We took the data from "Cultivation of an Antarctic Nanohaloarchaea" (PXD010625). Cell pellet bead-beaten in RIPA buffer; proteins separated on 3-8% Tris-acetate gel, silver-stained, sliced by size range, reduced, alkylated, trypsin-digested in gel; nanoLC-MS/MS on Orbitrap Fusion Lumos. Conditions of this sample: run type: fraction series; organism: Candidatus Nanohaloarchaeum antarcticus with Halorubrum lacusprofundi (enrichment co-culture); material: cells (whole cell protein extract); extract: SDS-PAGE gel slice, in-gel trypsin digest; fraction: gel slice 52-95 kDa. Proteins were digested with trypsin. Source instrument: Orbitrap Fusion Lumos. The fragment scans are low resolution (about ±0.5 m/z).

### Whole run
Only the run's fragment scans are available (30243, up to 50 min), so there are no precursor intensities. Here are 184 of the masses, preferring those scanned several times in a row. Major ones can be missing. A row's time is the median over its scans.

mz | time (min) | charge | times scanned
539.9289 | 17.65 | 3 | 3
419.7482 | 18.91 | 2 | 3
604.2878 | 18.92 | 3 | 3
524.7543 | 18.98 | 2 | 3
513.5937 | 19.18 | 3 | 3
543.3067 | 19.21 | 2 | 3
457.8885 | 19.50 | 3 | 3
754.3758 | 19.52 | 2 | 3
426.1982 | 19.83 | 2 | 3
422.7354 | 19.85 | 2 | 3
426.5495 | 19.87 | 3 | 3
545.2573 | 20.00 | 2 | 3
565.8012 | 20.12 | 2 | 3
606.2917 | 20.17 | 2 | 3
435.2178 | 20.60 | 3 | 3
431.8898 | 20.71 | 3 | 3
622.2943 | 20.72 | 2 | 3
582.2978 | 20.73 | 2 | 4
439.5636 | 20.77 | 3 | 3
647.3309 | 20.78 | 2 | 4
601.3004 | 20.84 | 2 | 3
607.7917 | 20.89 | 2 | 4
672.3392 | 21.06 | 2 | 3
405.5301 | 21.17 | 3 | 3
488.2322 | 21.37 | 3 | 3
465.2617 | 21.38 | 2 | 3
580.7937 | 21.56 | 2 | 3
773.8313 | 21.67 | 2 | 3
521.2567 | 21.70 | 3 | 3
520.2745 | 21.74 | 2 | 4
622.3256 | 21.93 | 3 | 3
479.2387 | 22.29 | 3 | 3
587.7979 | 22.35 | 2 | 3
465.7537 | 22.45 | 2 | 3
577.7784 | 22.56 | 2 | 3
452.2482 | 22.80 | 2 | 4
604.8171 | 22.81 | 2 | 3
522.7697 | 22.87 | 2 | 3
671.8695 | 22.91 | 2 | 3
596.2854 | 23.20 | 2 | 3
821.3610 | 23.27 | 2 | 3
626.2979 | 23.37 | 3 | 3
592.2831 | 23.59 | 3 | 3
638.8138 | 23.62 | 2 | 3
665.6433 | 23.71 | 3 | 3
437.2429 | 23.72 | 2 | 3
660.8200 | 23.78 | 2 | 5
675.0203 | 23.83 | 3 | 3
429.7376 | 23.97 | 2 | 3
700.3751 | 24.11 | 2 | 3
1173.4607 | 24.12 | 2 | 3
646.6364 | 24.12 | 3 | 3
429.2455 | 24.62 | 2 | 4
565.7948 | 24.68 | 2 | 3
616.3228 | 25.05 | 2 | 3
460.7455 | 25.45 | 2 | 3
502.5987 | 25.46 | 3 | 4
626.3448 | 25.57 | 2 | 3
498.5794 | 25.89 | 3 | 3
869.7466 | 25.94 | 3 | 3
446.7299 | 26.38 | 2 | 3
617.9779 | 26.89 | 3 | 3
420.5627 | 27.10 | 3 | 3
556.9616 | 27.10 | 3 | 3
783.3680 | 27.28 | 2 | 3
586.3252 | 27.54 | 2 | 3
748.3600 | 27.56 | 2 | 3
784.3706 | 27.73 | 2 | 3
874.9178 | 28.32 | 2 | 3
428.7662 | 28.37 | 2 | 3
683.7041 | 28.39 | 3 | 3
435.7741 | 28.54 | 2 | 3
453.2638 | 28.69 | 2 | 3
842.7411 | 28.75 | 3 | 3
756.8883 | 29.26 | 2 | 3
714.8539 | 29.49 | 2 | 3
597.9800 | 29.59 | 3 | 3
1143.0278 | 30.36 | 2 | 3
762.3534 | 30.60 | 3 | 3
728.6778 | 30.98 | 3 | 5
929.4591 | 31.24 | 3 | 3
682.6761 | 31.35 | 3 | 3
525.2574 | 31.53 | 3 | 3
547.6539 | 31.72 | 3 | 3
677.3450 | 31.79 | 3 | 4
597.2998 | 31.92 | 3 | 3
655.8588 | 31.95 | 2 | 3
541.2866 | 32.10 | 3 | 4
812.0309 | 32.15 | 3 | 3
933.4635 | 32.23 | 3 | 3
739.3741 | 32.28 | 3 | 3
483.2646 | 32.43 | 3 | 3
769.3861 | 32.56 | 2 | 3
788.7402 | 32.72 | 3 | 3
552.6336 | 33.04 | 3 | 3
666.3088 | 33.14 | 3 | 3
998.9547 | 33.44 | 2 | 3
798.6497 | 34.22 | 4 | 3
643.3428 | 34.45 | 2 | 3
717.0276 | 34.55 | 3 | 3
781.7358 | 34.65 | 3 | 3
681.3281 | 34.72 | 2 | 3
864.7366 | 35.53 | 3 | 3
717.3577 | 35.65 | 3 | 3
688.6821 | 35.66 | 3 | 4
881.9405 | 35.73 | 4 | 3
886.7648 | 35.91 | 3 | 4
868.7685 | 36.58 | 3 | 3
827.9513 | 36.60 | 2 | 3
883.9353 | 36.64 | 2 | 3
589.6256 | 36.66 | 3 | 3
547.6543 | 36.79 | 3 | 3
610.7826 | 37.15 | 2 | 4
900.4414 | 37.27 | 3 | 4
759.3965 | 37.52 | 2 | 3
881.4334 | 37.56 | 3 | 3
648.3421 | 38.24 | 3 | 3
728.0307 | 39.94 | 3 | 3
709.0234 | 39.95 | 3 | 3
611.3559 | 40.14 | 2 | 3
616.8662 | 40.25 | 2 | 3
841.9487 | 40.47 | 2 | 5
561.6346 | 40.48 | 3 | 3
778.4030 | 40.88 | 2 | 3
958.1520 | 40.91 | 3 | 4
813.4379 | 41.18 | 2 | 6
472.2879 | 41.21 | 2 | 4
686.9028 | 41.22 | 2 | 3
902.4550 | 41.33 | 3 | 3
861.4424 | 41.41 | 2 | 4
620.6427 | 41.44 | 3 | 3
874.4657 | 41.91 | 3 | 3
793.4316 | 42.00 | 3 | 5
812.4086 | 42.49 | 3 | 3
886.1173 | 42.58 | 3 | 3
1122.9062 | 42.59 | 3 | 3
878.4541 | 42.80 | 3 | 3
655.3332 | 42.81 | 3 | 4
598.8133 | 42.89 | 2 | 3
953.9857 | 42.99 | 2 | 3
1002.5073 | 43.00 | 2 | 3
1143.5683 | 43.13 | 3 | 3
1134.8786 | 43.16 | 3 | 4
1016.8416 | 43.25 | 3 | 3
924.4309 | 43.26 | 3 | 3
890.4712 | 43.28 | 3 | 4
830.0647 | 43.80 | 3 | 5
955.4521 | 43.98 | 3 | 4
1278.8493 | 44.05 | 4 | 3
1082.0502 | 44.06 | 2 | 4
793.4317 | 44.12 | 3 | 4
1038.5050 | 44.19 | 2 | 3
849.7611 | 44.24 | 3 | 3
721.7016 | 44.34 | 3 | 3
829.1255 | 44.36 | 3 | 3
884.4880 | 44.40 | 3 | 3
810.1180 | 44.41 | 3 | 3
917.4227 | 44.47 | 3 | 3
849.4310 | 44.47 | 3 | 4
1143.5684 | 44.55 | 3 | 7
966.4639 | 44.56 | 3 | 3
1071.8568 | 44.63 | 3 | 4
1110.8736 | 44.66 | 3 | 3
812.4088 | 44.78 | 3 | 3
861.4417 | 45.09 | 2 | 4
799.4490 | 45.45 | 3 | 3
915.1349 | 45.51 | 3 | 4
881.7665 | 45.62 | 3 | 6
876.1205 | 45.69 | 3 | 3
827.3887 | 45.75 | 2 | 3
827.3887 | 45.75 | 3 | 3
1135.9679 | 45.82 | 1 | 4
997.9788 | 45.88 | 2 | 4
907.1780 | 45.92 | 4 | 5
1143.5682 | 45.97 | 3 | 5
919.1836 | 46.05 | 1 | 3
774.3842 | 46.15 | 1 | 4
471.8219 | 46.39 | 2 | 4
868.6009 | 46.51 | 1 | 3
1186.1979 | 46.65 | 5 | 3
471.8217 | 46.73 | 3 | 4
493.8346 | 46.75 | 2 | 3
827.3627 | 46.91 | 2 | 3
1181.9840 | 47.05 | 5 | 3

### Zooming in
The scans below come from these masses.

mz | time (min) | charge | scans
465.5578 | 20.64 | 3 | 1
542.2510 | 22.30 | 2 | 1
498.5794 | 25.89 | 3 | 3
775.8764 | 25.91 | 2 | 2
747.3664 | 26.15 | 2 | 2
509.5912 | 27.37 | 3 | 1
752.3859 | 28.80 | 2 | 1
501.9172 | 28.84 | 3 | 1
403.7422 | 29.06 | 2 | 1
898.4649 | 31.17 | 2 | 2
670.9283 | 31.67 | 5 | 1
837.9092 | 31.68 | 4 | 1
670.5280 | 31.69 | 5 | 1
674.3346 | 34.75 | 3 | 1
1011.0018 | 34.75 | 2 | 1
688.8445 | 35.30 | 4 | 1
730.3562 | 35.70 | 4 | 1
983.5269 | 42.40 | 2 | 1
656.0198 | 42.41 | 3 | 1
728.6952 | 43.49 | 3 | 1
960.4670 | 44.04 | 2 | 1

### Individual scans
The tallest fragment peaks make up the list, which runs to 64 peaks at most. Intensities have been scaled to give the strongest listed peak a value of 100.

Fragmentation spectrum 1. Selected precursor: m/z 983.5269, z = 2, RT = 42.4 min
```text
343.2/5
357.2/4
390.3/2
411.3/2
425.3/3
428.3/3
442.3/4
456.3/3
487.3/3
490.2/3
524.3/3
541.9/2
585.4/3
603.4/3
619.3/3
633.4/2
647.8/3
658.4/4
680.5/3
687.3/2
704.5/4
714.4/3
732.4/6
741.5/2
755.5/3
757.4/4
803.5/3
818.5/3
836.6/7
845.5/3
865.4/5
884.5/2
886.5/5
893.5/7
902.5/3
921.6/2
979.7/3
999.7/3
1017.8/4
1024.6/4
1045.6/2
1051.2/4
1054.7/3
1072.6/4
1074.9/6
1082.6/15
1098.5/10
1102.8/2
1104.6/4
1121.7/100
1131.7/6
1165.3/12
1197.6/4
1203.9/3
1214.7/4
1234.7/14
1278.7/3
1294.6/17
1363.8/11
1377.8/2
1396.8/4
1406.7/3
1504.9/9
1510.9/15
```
Potential peptides:
  LGADVFEIPMGPPSLPGLR - 99%
Fragment assignments: 442.3 [y4]; 836.6 [y8]; 893.5 [y9]; 1024.6 [y10]; 1121.7 [y11]; 1234.7 [y12]; 1363.8 [y13]; 1510.9 [y14]; 357.2 [b4]; 456.3 [b5]; 603.4 [b6]; 732.4 [b7]; 845.5 [b8]; 425.3 [y4-NH3]; 818.5 [y8-H2O]; 1104.6 [y11-NH3]; 585.4 [b6-H2O]; 714.4 [b7-H2O]; 428.3 [a5]; 704.5 [a7]; 1045.6 [a10]

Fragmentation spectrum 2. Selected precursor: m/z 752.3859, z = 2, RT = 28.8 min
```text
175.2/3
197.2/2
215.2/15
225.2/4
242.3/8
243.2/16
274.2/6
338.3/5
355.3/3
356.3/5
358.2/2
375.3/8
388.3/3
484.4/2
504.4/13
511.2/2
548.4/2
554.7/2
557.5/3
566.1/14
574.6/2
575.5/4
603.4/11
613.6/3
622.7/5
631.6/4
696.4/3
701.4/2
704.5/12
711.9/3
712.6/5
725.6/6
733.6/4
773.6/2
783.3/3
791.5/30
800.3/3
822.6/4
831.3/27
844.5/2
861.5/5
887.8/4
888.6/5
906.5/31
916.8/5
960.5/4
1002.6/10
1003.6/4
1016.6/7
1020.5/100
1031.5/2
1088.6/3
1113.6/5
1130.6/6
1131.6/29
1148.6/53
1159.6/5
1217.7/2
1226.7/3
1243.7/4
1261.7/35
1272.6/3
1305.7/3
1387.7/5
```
Potential peptides:
  EILQNDSTVESIR - 99%
Fragment assignments: 175.2 [y1]; 375.3 [y3]; 504.4 [y4]; 603.4 [y5]; 704.5 [y6]; 791.5 [y7]; 906.5 [y8]; 1020.5 [y9]; 1148.6 [y10]; 1261.7 [y11]; 631.6 [y11++]; 243.2 [b2]; 356.3 [b3]; 484.4 [b4]; 773.6 [y7-H2O]; 888.6 [y8-H2O]; 1002.6 [y9-H2O]; 1130.6 [y10-H2O]; 1131.6 [y10-NH3]; 566.1 [y10-H2O++]; 1243.7 [y11-H2O]; 225.2 [b2-H2O]; 338.3 [b3-H2O]; 696.4 [b6-NH3]; 215.2 [a2]

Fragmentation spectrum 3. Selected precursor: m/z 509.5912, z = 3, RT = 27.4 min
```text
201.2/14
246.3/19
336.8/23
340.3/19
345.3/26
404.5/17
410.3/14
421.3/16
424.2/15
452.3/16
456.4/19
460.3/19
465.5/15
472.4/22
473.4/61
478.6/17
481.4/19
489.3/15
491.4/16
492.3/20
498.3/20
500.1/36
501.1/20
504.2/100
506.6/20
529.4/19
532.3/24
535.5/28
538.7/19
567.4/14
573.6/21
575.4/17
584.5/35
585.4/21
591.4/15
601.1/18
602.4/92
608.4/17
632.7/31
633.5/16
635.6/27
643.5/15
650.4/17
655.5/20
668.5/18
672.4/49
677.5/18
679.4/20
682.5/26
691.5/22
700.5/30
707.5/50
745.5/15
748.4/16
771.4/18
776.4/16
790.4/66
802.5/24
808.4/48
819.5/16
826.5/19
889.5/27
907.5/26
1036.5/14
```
Potential peptides:
  EFDHPVTVEQVAR - 90%
Fragment assignments: 246.3 [y2]; 345.3 [y3]; 473.4 [y4]; 602.4 [y5]; 802.5 [y7]; 500.1 [y9++]; 529.4 [b4]; 826.5 [b7]; 456.4 [y4-NH3]; 808.4 [b7-H2O]

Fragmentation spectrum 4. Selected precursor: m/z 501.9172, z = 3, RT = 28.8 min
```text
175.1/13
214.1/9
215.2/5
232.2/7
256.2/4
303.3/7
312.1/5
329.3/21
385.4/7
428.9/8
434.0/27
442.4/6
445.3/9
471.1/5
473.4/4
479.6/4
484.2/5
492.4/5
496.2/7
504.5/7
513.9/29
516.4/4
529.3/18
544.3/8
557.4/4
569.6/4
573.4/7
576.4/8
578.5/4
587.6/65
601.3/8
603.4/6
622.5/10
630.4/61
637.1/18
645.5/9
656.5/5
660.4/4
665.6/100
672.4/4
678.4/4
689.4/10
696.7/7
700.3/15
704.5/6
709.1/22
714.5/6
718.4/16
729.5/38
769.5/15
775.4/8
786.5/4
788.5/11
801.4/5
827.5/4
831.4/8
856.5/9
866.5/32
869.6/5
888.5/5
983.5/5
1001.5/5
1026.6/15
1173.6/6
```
Potential peptides:
  SSGVFC(cam)HVTSLPGR - 99%
Fragment assignments: 329.3 [y3]; 442.4 [y4]; 529.3 [y5]; 630.4 [y6]; 729.5 [y7]; 866.5 [y8]; 434.0 [y8++]; 1026.6 [y9]; 513.9 [y9++]; 1173.6 [y10]; 587.6 [y10++]; 709.1 [y13++]; 775.4 [b7]; 856.5 [b8-H2O]; 428.9 [b8-H2O++]; 303.3 [a4]; 175.1 [y1 or b2]; 214.1 [b3-H2O or y2-H2O]; 637.1 [y11++ or b12++]; 665.6 [y12++ or b13++]

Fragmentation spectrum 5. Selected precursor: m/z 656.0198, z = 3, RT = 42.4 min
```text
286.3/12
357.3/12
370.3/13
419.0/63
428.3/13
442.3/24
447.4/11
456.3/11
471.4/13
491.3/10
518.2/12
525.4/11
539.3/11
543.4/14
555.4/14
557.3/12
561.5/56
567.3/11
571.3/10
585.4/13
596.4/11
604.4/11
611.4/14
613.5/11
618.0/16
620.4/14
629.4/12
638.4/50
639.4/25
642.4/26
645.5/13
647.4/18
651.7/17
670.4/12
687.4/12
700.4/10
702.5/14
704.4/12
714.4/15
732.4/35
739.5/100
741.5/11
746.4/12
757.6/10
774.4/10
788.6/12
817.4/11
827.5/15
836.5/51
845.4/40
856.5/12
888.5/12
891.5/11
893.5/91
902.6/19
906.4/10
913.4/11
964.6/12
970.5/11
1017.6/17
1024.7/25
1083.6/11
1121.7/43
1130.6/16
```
Same neutral mass as scan 1, in a different charge state and at about the same time. Shared peaks include scan 1's b5, b7, b8, y4, y8, y9, y10 and y11.
Potential peptides:
  LGADVFEIPMGPPSLPGLR - 99%
Fragment assignments: 442.3 [y4]; 555.4 [y5]; 642.4 [y6]; 739.5 [y7]; 370.3 [y7++]; 836.5 [y8]; 419.0 [y8++]; 893.5 [y9]; 447.4 [y9++]; 1024.7 [y10]; 1121.7 [y11]; 561.5 [y11++]; 618.0 [y12++]; 357.3 [b4]; 456.3 [b5]; 732.4 [b7]; 845.4 [b8]; 1130.6 [b11]; 714.4 [b7-H2O]; 827.5 [b8-H2O]; 428.3 [a5]; 704.4 [a7]; 817.4 [a8]

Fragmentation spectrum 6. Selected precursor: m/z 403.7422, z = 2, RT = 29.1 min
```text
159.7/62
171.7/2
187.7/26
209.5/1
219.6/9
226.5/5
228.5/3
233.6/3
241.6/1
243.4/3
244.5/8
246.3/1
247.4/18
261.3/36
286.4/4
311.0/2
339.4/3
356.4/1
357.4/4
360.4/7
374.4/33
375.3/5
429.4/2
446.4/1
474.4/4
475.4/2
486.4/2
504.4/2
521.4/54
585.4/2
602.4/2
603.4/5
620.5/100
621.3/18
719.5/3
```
Potential peptides:
  SVVFLNK - 99%
Fragment assignments: 261.3 [y2]; 374.4 [y3]; 521.4 [y4]; 620.5 [y5]; 311.0 [y5++]; 719.5 [y6]; 360.4 [y6++]; 286.4 [b3]; 357.4 [y3-NH3]; 504.4 [y4-NH3]; 603.4 [y5-NH3]; 375.3 [y3 13C]; 621.3 [y5 13C]

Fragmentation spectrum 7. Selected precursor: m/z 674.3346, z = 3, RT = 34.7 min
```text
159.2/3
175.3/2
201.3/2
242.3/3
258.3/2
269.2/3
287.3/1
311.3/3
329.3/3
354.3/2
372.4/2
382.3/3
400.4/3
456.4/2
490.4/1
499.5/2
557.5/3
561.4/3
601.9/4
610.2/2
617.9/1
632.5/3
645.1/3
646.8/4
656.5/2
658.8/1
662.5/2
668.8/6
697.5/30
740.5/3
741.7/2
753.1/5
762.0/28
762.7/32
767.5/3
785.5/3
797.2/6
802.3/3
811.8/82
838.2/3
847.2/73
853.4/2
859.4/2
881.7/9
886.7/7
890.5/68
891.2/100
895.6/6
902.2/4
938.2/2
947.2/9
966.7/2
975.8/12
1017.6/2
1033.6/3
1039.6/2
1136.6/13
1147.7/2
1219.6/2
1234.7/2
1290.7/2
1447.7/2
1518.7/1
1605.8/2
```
Potential peptides:
  AGLSAVETRPFEMAAWER - 99%
Fragment assignments: 561.4 [y4]; 632.5 [y5]; 1136.6 [y9]; 646.8 [y10++]; 697.5 [y11++]; 762.0 [y12++]; 811.8 [y13++]; 847.2 [y14++]; 890.5 [y15++]; 947.2 [y16++]; 975.8 [y17++]; 242.3 [b3]; 329.3 [b4]; 400.4 [b5]; 753.1 [y12-H2O++]; 838.2 [y14-H2O++]; 881.7 [y15-H2O++]; 966.7 [y17-H2O++]; 311.3 [b4-H2O]; 668.8 [prec-H2O+++]; 159.2 [immonium W]

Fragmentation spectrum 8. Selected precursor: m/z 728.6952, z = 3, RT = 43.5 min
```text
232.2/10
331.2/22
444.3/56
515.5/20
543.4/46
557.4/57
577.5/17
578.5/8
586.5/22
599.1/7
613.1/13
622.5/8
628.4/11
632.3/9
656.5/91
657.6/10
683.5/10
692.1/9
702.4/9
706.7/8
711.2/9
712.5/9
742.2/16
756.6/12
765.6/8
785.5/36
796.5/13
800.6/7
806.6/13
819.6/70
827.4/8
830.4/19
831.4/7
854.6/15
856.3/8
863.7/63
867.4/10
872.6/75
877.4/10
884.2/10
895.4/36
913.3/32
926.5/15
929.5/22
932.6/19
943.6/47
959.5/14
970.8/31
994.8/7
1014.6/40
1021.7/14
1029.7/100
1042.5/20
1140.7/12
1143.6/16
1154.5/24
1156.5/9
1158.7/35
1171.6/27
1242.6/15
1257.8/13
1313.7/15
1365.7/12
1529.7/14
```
Potential peptides: unidentified

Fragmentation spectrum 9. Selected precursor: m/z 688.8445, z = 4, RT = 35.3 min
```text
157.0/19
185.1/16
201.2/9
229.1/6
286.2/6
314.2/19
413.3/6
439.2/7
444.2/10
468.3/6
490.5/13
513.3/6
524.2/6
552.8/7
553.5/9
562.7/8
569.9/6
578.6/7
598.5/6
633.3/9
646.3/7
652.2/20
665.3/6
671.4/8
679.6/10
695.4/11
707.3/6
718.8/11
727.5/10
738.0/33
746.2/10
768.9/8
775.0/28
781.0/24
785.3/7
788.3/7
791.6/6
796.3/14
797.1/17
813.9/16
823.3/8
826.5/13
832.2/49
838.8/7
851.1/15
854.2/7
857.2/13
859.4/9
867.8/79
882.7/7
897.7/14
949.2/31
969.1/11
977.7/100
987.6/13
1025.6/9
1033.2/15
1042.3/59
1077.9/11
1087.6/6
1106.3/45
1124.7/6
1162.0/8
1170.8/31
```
Potential peptides:
  ALEVEGAEGYAATNHDVKAVEYFLR - 99%
Fragment assignments: 598.5 [y4]; 727.5 [y5]; 826.5 [y6]; 897.7 [y7]; 1025.6 [y8]; 513.3 [y8++]; 1124.7 [y9]; 746.2 [y12++]; 796.3 [y13++]; 832.2 [y14++]; 867.8 [y15++]; 949.2 [y16++]; 633.3 [y16+++]; 977.7 [y17++]; 1042.3 [y18++]; 695.4 [y18+++]; 1077.9 [y19++]; 718.8 [y19+++]; 1106.3 [y20++]; 738.0 [y20+++]; 1170.8 [y21++]; 781.0 [y21+++]; 813.9 [y22+++]; 857.2 [y23+++]; 185.1 [b2]; 314.2 [b3]; 413.3 [b4]; 1033.2 [y18-H2O++]; 286.2 [a3]; 157.0 [a2 or y1-H2O]; 652.2 [y17+++ or b7-H2O]

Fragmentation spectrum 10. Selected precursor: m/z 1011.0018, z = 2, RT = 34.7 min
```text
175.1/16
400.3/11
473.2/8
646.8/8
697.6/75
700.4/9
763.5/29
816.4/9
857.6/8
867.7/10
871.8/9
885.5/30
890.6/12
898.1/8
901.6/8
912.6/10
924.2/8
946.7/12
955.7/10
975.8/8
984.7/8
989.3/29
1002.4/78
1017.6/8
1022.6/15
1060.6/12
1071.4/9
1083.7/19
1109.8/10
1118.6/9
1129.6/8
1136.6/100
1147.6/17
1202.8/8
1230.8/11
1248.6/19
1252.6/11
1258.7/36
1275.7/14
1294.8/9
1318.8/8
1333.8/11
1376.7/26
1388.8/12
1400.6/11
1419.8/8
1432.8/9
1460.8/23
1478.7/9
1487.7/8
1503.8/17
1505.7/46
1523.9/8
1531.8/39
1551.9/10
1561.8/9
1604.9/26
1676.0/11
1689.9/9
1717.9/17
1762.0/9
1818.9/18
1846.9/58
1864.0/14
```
The same neutral mass as scan 7, in a different charge state and at about the same time. Shared peaks include scan 7's b5, y9, y10++, y11++, y15++ and y17++.
Potential peptides:
  AGLSAVETRPFEMAAWER - 99%
Fragment assignments: 175.1 [y1]; 763.5 [y6]; 1136.6 [y9]; 646.8 [y10++]; 697.6 [y11++]; 890.6 [y15++]; 975.8 [y17++]; 400.3 [b5]; 885.5 [b9]; 1129.6 [b11]; 1258.7 [b12]; 1460.8 [b14]; 1531.8 [b15]; 1717.9 [b16]; 1846.9 [b17]; 924.2 [b17++]; 473.2 [y3-NH3]; 1118.6 [y9-H2O]; 1275.7 [y10-NH3]; 1376.7 [y11-NH3]; 1505.7 [y12-NH3]; 1604.9 [y13-NH3]; 857.6 [a9]; 1432.8 [a14]; 1503.8 [a15]; 1689.9 [a16]; 1818.9 [a17]; 1002.4 [prec-H2O++]

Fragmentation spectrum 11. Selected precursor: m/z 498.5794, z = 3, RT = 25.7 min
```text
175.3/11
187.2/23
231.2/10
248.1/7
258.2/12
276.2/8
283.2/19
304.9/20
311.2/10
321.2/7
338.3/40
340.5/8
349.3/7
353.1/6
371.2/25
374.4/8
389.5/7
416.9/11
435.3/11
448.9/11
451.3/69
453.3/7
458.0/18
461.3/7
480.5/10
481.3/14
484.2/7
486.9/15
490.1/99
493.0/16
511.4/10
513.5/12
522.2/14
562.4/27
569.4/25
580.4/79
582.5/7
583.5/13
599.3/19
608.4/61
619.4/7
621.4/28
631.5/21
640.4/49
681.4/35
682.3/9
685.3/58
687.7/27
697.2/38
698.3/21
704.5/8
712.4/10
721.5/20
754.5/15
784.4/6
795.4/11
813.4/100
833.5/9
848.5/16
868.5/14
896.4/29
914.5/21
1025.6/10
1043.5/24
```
Potential peptides:
  TLRPDDDTEIYR - 99%
Fragment assignments: 175.3 [y1]; 338.3 [y2]; 451.3 [y3]; 580.4 [y4]; 681.4 [y5]; 640.4 [y10++]; 697.2 [y11++]; 371.2 [b3]; 583.5 [b5]; 813.4 [b7]; 914.5 [b8]; 458.0 [b8++]; 1043.5 [b9]; 522.2 [b9++]; 321.2 [y2-NH3]; 631.5 [y10-H2O++]; 795.4 [b7-H2O]; 896.4 [b8-H2O]; 448.9 [b8-H2O++]; 187.2 [a2]; 562.4 [y9++ or y4-H2O]; 682.3 [y5 13C]

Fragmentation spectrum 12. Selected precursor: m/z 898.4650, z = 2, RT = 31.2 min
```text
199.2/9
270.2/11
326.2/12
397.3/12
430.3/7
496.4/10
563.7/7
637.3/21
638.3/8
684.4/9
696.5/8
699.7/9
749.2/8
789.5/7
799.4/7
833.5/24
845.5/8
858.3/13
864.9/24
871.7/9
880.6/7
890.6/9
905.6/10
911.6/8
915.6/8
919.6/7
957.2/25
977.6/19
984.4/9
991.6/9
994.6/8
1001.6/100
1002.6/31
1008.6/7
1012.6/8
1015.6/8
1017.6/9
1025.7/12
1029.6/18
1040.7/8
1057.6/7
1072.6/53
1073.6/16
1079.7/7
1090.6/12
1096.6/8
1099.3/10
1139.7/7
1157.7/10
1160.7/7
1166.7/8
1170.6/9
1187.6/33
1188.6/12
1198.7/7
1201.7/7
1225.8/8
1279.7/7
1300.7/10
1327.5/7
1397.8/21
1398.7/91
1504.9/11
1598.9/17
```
Potential peptides:
  VVAEPIDAPAPVPSYDR - 99%
Fragment assignments: 637.3 [y5]; 833.5 [y7]; 1001.6 [y9]; 1072.6 [y10]; 1187.6 [y11]; 1300.7 [y12]; 1397.8 [y13]; 699.7 [y13++]; 799.4 [y15++]; 199.2 [b2]; 270.2 [b3]; 496.4 [b5]; 984.4 [y9-NH3]; 1170.6 [y11-NH3]; 696.5 [a7]; 638.3 [y5 13C]; 1002.6 [y9 13C]; 1073.6 [y10 13C]; 1188.6 [y11 13C]

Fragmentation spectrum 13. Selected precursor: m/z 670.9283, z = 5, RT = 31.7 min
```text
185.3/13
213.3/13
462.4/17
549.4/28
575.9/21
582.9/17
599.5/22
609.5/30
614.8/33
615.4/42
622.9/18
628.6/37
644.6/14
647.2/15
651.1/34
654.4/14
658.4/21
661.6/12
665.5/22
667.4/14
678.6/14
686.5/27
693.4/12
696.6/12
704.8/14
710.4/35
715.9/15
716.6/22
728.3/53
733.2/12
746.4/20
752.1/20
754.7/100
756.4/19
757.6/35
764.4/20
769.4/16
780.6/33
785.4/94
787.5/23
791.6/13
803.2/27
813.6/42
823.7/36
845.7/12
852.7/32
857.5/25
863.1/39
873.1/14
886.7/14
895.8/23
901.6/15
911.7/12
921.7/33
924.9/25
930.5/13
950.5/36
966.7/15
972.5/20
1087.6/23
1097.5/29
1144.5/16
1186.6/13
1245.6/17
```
Potential peptides:
  VLLDHADELERTDPVSKDAFFYTSHESAR with an M+2 precursor - 99%
Fragment assignments: 462.4 [y4]; 599.5 [y5]; 686.5 [y6]; 787.5 [y7]; 950.5 [y8]; 1097.5 [y9]; 622.9 [y10++]; 658.4 [y11++]; 715.9 [y12++]; 823.7 [y14++]; 873.1 [y15++]; 921.7 [y16++]; 614.8 [y16+++]; 924.9 [y24+++]; 213.3 [b2]; 764.4 [b7]; 754.7 [b13++]; 803.2 [b14++]; 852.7 [b15++]; 769.4 [y7-H2O]; 746.4 [b7-H2O]; 185.3 [a2]; 549.4 [y9++ or y14+++]; 667.4 [prec-H2O^5]

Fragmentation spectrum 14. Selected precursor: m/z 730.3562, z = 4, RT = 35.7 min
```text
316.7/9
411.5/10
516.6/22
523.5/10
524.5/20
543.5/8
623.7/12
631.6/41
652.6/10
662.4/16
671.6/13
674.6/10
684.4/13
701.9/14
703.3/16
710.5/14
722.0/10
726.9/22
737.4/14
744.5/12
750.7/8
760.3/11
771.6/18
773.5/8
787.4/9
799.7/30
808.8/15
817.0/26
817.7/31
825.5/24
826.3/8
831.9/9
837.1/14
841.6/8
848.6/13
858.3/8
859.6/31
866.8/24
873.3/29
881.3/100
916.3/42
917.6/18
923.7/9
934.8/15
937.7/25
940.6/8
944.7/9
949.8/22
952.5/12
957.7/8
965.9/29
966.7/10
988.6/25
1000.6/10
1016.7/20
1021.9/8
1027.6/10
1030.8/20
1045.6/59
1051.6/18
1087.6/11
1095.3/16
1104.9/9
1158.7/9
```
Potential peptides:
  DASHLWGQGVHDTIDQIGEEVDGKVGR - 99%
Fragment assignments: 516.6 [y5]; 631.6 [y6]; 859.6 [y8]; 988.6 [y9]; 1045.6 [y10]; 523.5 [y10++]; 1158.7 [y11]; 808.8 [y15++]; 934.8 [y17++]; 623.7 [y17+++]; 737.4 [y21+++]; 524.5 [b5]; 710.5 [b6]; 952.5 [b9]; 1051.6 [b10]; 652.6 [b12++]; 703.3 [b13++]; 817.0 [b15++]; 881.3 [b16++]; 937.7 [b17++]; 1030.8 [b19++]; 1095.3 [b20++]; 841.6 [y8-H2O]; 1021.9 [b19-H2O++]

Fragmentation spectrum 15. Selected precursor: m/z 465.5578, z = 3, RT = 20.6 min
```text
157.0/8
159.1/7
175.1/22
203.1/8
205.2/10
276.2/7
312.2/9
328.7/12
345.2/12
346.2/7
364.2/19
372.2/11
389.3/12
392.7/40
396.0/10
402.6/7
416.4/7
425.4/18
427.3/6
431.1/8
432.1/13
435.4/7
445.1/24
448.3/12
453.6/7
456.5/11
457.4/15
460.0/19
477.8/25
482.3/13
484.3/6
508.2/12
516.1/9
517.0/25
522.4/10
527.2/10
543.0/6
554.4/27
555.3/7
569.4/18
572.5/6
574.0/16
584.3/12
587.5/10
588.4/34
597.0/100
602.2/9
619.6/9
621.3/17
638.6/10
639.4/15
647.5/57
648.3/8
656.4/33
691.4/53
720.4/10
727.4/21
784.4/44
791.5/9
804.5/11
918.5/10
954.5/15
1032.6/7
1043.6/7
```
Potential peptides:
  TTC(cam)NNIHEIHR - 99%
Fragment assignments: 175.1 [y1]; 312.2 [y2]; 425.4 [y3]; 554.4 [y4]; 691.4 [y5]; 804.5 [y6]; 402.6 [y6++]; 918.5 [y7]; 1032.6 [y8]; 517.0 [y8++]; 597.0 [y9++]; 647.5 [y10++]; 432.1 [y10+++]; 203.1 [b2]; 345.2 [b3-H2O or y8+++]; 555.3 [y4 13C]

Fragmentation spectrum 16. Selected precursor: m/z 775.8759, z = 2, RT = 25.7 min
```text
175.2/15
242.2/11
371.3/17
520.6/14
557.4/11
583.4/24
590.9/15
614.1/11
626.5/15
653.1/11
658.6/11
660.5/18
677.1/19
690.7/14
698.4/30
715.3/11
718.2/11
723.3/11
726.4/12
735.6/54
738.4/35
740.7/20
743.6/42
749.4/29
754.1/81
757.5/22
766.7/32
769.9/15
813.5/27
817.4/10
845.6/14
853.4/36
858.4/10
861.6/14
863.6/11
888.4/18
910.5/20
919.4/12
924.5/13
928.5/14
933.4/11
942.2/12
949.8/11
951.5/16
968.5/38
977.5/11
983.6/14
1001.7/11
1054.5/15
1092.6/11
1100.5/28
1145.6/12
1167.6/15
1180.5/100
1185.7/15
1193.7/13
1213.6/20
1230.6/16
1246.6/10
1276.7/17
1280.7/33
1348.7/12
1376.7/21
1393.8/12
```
Relative to scan 11, the neutral mass is about 57.02 Da heavier. Shared peaks include scan 11's b3, b5, b7 and y1. Shifted by that mass: scan 11's b9 to 1100.5, y5 to 738.4.
Potential peptides:
  TLRPDDDTE(cam)IYR - 75%
Fragment assignments: 175.2 [y1]; 738.4 [y5]; 853.4 [y6]; 968.5 [y7]; 1180.5 [y9]; 590.9 [y9++]; 371.3 [b3]; 583.4 [b5]; 698.4 [b6]; 813.5 [b7]; 1100.5 [b9]; 1213.6 [b10]; 1376.7 [b11]; 1185.7 [a10]; 766.7 [prec-H2O++]

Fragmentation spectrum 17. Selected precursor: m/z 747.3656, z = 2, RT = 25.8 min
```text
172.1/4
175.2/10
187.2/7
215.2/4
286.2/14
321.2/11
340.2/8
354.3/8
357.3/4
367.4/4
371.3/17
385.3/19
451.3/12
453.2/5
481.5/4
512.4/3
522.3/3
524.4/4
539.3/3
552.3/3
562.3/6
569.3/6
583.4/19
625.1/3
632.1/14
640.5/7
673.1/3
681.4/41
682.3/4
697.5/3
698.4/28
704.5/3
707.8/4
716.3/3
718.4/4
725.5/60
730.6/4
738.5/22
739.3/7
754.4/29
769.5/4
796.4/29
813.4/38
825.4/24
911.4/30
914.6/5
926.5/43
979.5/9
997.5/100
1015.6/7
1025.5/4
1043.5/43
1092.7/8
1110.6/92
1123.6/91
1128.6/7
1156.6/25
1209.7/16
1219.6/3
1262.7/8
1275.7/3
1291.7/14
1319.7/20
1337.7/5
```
Same neutral mass as scan 11, in a different charge state and at about the same time. Shared peaks include scan 11's b5, b7, b8, b9, b9++, y1, y5 and y10++.
Potential peptides:
  TLRPDDDTEIYR - 99%
Fragment assignments: 175.2 [y1]; 681.4 [y5]; 796.4 [y6]; 911.4 [y7]; 1123.6 [y9]; 640.5 [y10++]; 215.2 [b2]; 371.3 [b3]; 583.4 [b5]; 698.4 [b6]; 813.4 [b7]; 914.6 [b8]; 1043.5 [b9]; 522.3 [b9++]; 1156.6 [b10]; 1319.7 [b11]; 321.2 [y2-NH3]; 1262.7 [y10-NH3]; 354.3 [b3-NH3]; 1025.5 [b9-H2O]; 187.2 [a2]; 1015.6 [a9]; 1128.6 [a10]; 1291.7 [a11]; 451.3 [y3 or b4-NH3]; 738.5 [prec-H2O++]; 682.3 [y5 13C]

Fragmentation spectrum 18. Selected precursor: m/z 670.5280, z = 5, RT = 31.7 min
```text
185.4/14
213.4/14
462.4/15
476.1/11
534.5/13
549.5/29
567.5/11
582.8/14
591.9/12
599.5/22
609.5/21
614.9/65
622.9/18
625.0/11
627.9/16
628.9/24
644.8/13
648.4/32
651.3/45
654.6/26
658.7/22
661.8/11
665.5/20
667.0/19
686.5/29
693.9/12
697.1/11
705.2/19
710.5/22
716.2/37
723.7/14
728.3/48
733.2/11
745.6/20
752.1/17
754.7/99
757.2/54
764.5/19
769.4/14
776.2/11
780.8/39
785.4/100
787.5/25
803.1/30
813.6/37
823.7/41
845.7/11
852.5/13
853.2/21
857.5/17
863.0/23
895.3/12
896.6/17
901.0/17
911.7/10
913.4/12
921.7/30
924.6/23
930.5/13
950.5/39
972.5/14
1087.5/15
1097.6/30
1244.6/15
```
Potential peptides:
  VLLDHADELERTDPVSKDAFFYTSHESAR - 99%
Fragment assignments: 462.4 [y4]; 599.5 [y5]; 686.5 [y6]; 787.5 [y7]; 950.5 [y8]; 1097.6 [y9]; 1244.6 [y10]; 622.9 [y10++]; 716.2 [y12++]; 823.7 [y14++]; 921.7 [y16++]; 614.9 [y16+++]; 901.0 [y23+++]; 213.4 [b2]; 764.5 [b7]; 697.1 [b12++]; 754.7 [b13++]; 803.1 [b14++]; 852.5 [b15++]; 549.5 [y9++ or y14+++]; 667.0 [prec-H2O^5]

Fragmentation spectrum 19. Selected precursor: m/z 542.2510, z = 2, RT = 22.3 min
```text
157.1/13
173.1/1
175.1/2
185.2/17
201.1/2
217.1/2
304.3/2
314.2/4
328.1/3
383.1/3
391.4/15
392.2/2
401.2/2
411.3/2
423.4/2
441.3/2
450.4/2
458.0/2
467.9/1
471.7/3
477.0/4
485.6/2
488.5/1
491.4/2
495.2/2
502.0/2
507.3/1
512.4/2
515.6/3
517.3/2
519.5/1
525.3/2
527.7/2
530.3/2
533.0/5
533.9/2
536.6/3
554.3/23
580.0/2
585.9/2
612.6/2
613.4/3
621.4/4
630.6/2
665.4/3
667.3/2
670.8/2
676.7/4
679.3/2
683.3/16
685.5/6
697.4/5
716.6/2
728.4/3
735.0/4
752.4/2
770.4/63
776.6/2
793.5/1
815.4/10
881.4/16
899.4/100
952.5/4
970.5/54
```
Potential peptides:
  LAESEYSER - 99%
Fragment assignments: 175.1 [y1]; 391.4 [y3]; 554.3 [y4]; 683.3 [y5]; 770.4 [y6]; 899.4 [y7]; 970.5 [y8]; 185.2 [b2]; 314.2 [b3]; 401.2 [b4]; 952.5 [y8-H2O]; 157.1 [y1-H2O or a2]; 881.4 [y7-H2O or a8]; 392.2 [y3 13C]

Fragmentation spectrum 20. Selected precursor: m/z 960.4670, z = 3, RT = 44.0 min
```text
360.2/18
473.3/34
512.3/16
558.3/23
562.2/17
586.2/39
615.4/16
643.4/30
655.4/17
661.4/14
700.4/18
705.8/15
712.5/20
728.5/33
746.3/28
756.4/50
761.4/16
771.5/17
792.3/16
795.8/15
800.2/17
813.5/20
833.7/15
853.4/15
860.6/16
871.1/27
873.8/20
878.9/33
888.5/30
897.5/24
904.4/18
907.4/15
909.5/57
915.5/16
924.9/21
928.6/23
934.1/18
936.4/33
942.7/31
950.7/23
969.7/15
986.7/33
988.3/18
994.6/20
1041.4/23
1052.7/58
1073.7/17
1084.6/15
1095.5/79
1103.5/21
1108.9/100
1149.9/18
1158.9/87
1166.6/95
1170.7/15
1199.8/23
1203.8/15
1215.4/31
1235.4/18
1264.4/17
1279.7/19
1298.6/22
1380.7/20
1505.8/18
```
Potential peptides:
  MNSLSQGGLPVDVAETIAWYC(cam)NPLSR with an M+1 precursor - 99%
Fragment assignments: 586.2 [y5]; 746.3 [y6]; 909.5 [y7]; 1095.5 [y8]; 1166.6 [y9]; 1279.7 [y10]; 1380.7 [y11]; 1052.7 [y18++]; 661.4 [b6]; 888.5 [b9]; 1084.6 [b11]; 1298.6 [b13]; 643.4 [b6-H2O]; 700.4 [b7-H2O]

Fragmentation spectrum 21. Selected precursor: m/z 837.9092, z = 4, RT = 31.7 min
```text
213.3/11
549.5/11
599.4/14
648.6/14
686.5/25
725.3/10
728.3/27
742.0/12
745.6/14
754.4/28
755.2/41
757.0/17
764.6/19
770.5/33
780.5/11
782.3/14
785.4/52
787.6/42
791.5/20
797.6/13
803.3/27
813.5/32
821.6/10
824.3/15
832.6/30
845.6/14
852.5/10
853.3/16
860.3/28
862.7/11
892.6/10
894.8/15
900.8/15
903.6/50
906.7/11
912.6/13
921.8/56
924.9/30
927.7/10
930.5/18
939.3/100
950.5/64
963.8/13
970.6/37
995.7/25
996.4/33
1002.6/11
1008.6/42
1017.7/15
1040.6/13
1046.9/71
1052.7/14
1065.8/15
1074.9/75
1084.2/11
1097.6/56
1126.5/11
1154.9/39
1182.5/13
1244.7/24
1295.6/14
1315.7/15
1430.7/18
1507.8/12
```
Same neutral mass as scan 18, in a different charge state and at about the same time. Shared peaks include scan 18's b15++, y5, y6, y7, y8, y9, y10 and y16++.
Potential peptides:
  VLLDHADELERTDPVSKDAFFYTSHESAR - 99%
Fragment assignments: 599.4 [y5]; 686.5 [y6]; 787.6 [y7]; 950.5 [y8]; 1097.6 [y9]; 1244.7 [y10]; 1315.7 [y11]; 1430.7 [y12]; 921.8 [y16++]; 862.7 [y22+++]; 924.9 [y24+++]; 1084.2 [y28+++]; 213.3 [b2]; 764.6 [b7]; 1507.8 [b13]; 754.4 [b13++]; 803.3 [b14++]; 852.5 [b15++]; 1017.7 [b18++]; 912.6 [y16-H2O++]; 549.5 [y9++ or y14+++]; 1008.6 [y26+++ or b18-H2O++]

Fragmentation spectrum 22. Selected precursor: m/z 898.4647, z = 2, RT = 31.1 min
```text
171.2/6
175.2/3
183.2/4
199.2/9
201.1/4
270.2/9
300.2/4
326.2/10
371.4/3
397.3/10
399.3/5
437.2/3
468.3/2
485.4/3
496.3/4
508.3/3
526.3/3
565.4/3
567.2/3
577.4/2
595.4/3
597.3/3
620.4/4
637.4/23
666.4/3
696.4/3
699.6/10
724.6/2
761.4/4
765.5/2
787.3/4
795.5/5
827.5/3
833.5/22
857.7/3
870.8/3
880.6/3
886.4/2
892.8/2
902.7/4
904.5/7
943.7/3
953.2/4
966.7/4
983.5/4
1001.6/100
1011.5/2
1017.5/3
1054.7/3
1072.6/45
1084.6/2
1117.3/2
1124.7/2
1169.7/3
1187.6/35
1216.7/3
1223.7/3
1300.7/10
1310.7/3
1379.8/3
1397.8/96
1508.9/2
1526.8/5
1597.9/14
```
The same precursor as scan 12 and at about the same time. Shared peaks include that scan's y5, y7, y9, y10, y11, y12, y13 and y13++.
Potential peptides:
  VVAEPIDAPAPVPSYDR - 99%
Fragment assignments: 175.2 [y1]; 637.4 [y5]; 833.5 [y7]; 904.5 [y8]; 1001.6 [y9]; 1072.6 [y10]; 1187.6 [y11]; 1300.7 [y12]; 1397.8 [y13]; 699.6 [y13++]; 1526.8 [y14]; 1597.9 [y15]; 199.2 [b2]; 270.2 [b3]; 399.3 [b4]; 496.3 [b5]; 795.5 [b8]; 620.4 [y5-NH3]; 886.4 [y8-H2O]; 983.5 [y9-H2O]; 1054.7 [y10-H2O]; 1169.7 [y11-H2O]; 1379.8 [y13-H2O]; 1508.9 [y14-H2O]; 171.2 [a2]; 371.4 [a4]; 468.3 [a5]; 696.4 [a7]

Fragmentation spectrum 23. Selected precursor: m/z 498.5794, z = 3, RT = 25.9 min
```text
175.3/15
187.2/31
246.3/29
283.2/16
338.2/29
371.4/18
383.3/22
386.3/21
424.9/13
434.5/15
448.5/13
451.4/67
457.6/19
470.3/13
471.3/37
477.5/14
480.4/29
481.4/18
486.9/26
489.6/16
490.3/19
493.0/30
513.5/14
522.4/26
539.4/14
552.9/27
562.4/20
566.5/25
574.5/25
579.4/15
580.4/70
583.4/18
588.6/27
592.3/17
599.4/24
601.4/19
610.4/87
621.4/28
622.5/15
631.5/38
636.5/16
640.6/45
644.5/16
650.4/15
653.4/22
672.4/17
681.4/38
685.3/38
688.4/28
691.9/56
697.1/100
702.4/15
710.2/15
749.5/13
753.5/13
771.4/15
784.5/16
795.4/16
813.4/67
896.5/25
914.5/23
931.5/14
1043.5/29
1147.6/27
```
Same precursor as scan 11 and at about the same time. The peaks in common include scan 11's b9++, y1, y2, y3, y4, y5, y10++ and y11++.
Potential peptides:
  TLRPDDDTEIYR - 99%
Fragment assignments: 175.3 [y1]; 338.2 [y2]; 451.4 [y3]; 580.4 [y4]; 681.4 [y5]; 640.6 [y10++]; 697.1 [y11++]; 371.4 [b3]; 583.4 [b5]; 813.4 [b7]; 914.5 [b8]; 1043.5 [b9]; 522.4 [b9++]; 631.5 [y10-H2O++]; 795.4 [b7-H2O]; 896.5 [b8-H2O]; 187.2 [a2]; 562.4 [y9++ or y4-H2O]

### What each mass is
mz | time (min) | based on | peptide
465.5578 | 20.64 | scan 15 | TTC(cam)NNIHEIHR
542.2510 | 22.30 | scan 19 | LAESEYSER
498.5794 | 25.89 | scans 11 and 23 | TLRPDDDTEIYR
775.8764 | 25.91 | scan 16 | TLRPDDDTE(cam)IYR (uncertain)
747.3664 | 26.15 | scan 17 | TLRPDDDTEIYR
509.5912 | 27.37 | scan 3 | EFDHPVTVEQVAR
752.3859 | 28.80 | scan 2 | EILQNDSTVESIR
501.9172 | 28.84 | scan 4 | SSGVFC(cam)HVTSLPGR
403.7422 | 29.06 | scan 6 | SVVFLNK
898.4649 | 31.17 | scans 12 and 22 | VVAEPIDAPAPVPSYDR
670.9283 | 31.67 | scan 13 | VLLDHADELERTDPVSKDAFFYTSHESAR with an M+2 precursor
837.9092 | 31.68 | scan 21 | VLLDHADELERTDPVSKDAFFYTSHESAR
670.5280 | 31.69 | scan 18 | VLLDHADELERTDPVSKDAFFYTSHESAR
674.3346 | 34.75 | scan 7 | AGLSAVETRPFEMAAWER
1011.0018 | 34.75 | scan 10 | AGLSAVETRPFEMAAWER
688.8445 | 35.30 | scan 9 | ALEVEGAEGYAATNHDVKAVEYFLR
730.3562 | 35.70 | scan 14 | DASHLWGQGVHDTIDQIGEEVDGKVGR
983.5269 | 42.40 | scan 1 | LGADVFEIPMGPPSLPGLR
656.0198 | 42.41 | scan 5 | LGADVFEIPMGPPSLPGLR
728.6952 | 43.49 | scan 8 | unassigned
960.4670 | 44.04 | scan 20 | MNSLSQGGLPVDVAETIAWYC(cam)NPLSR with an M+1 precursor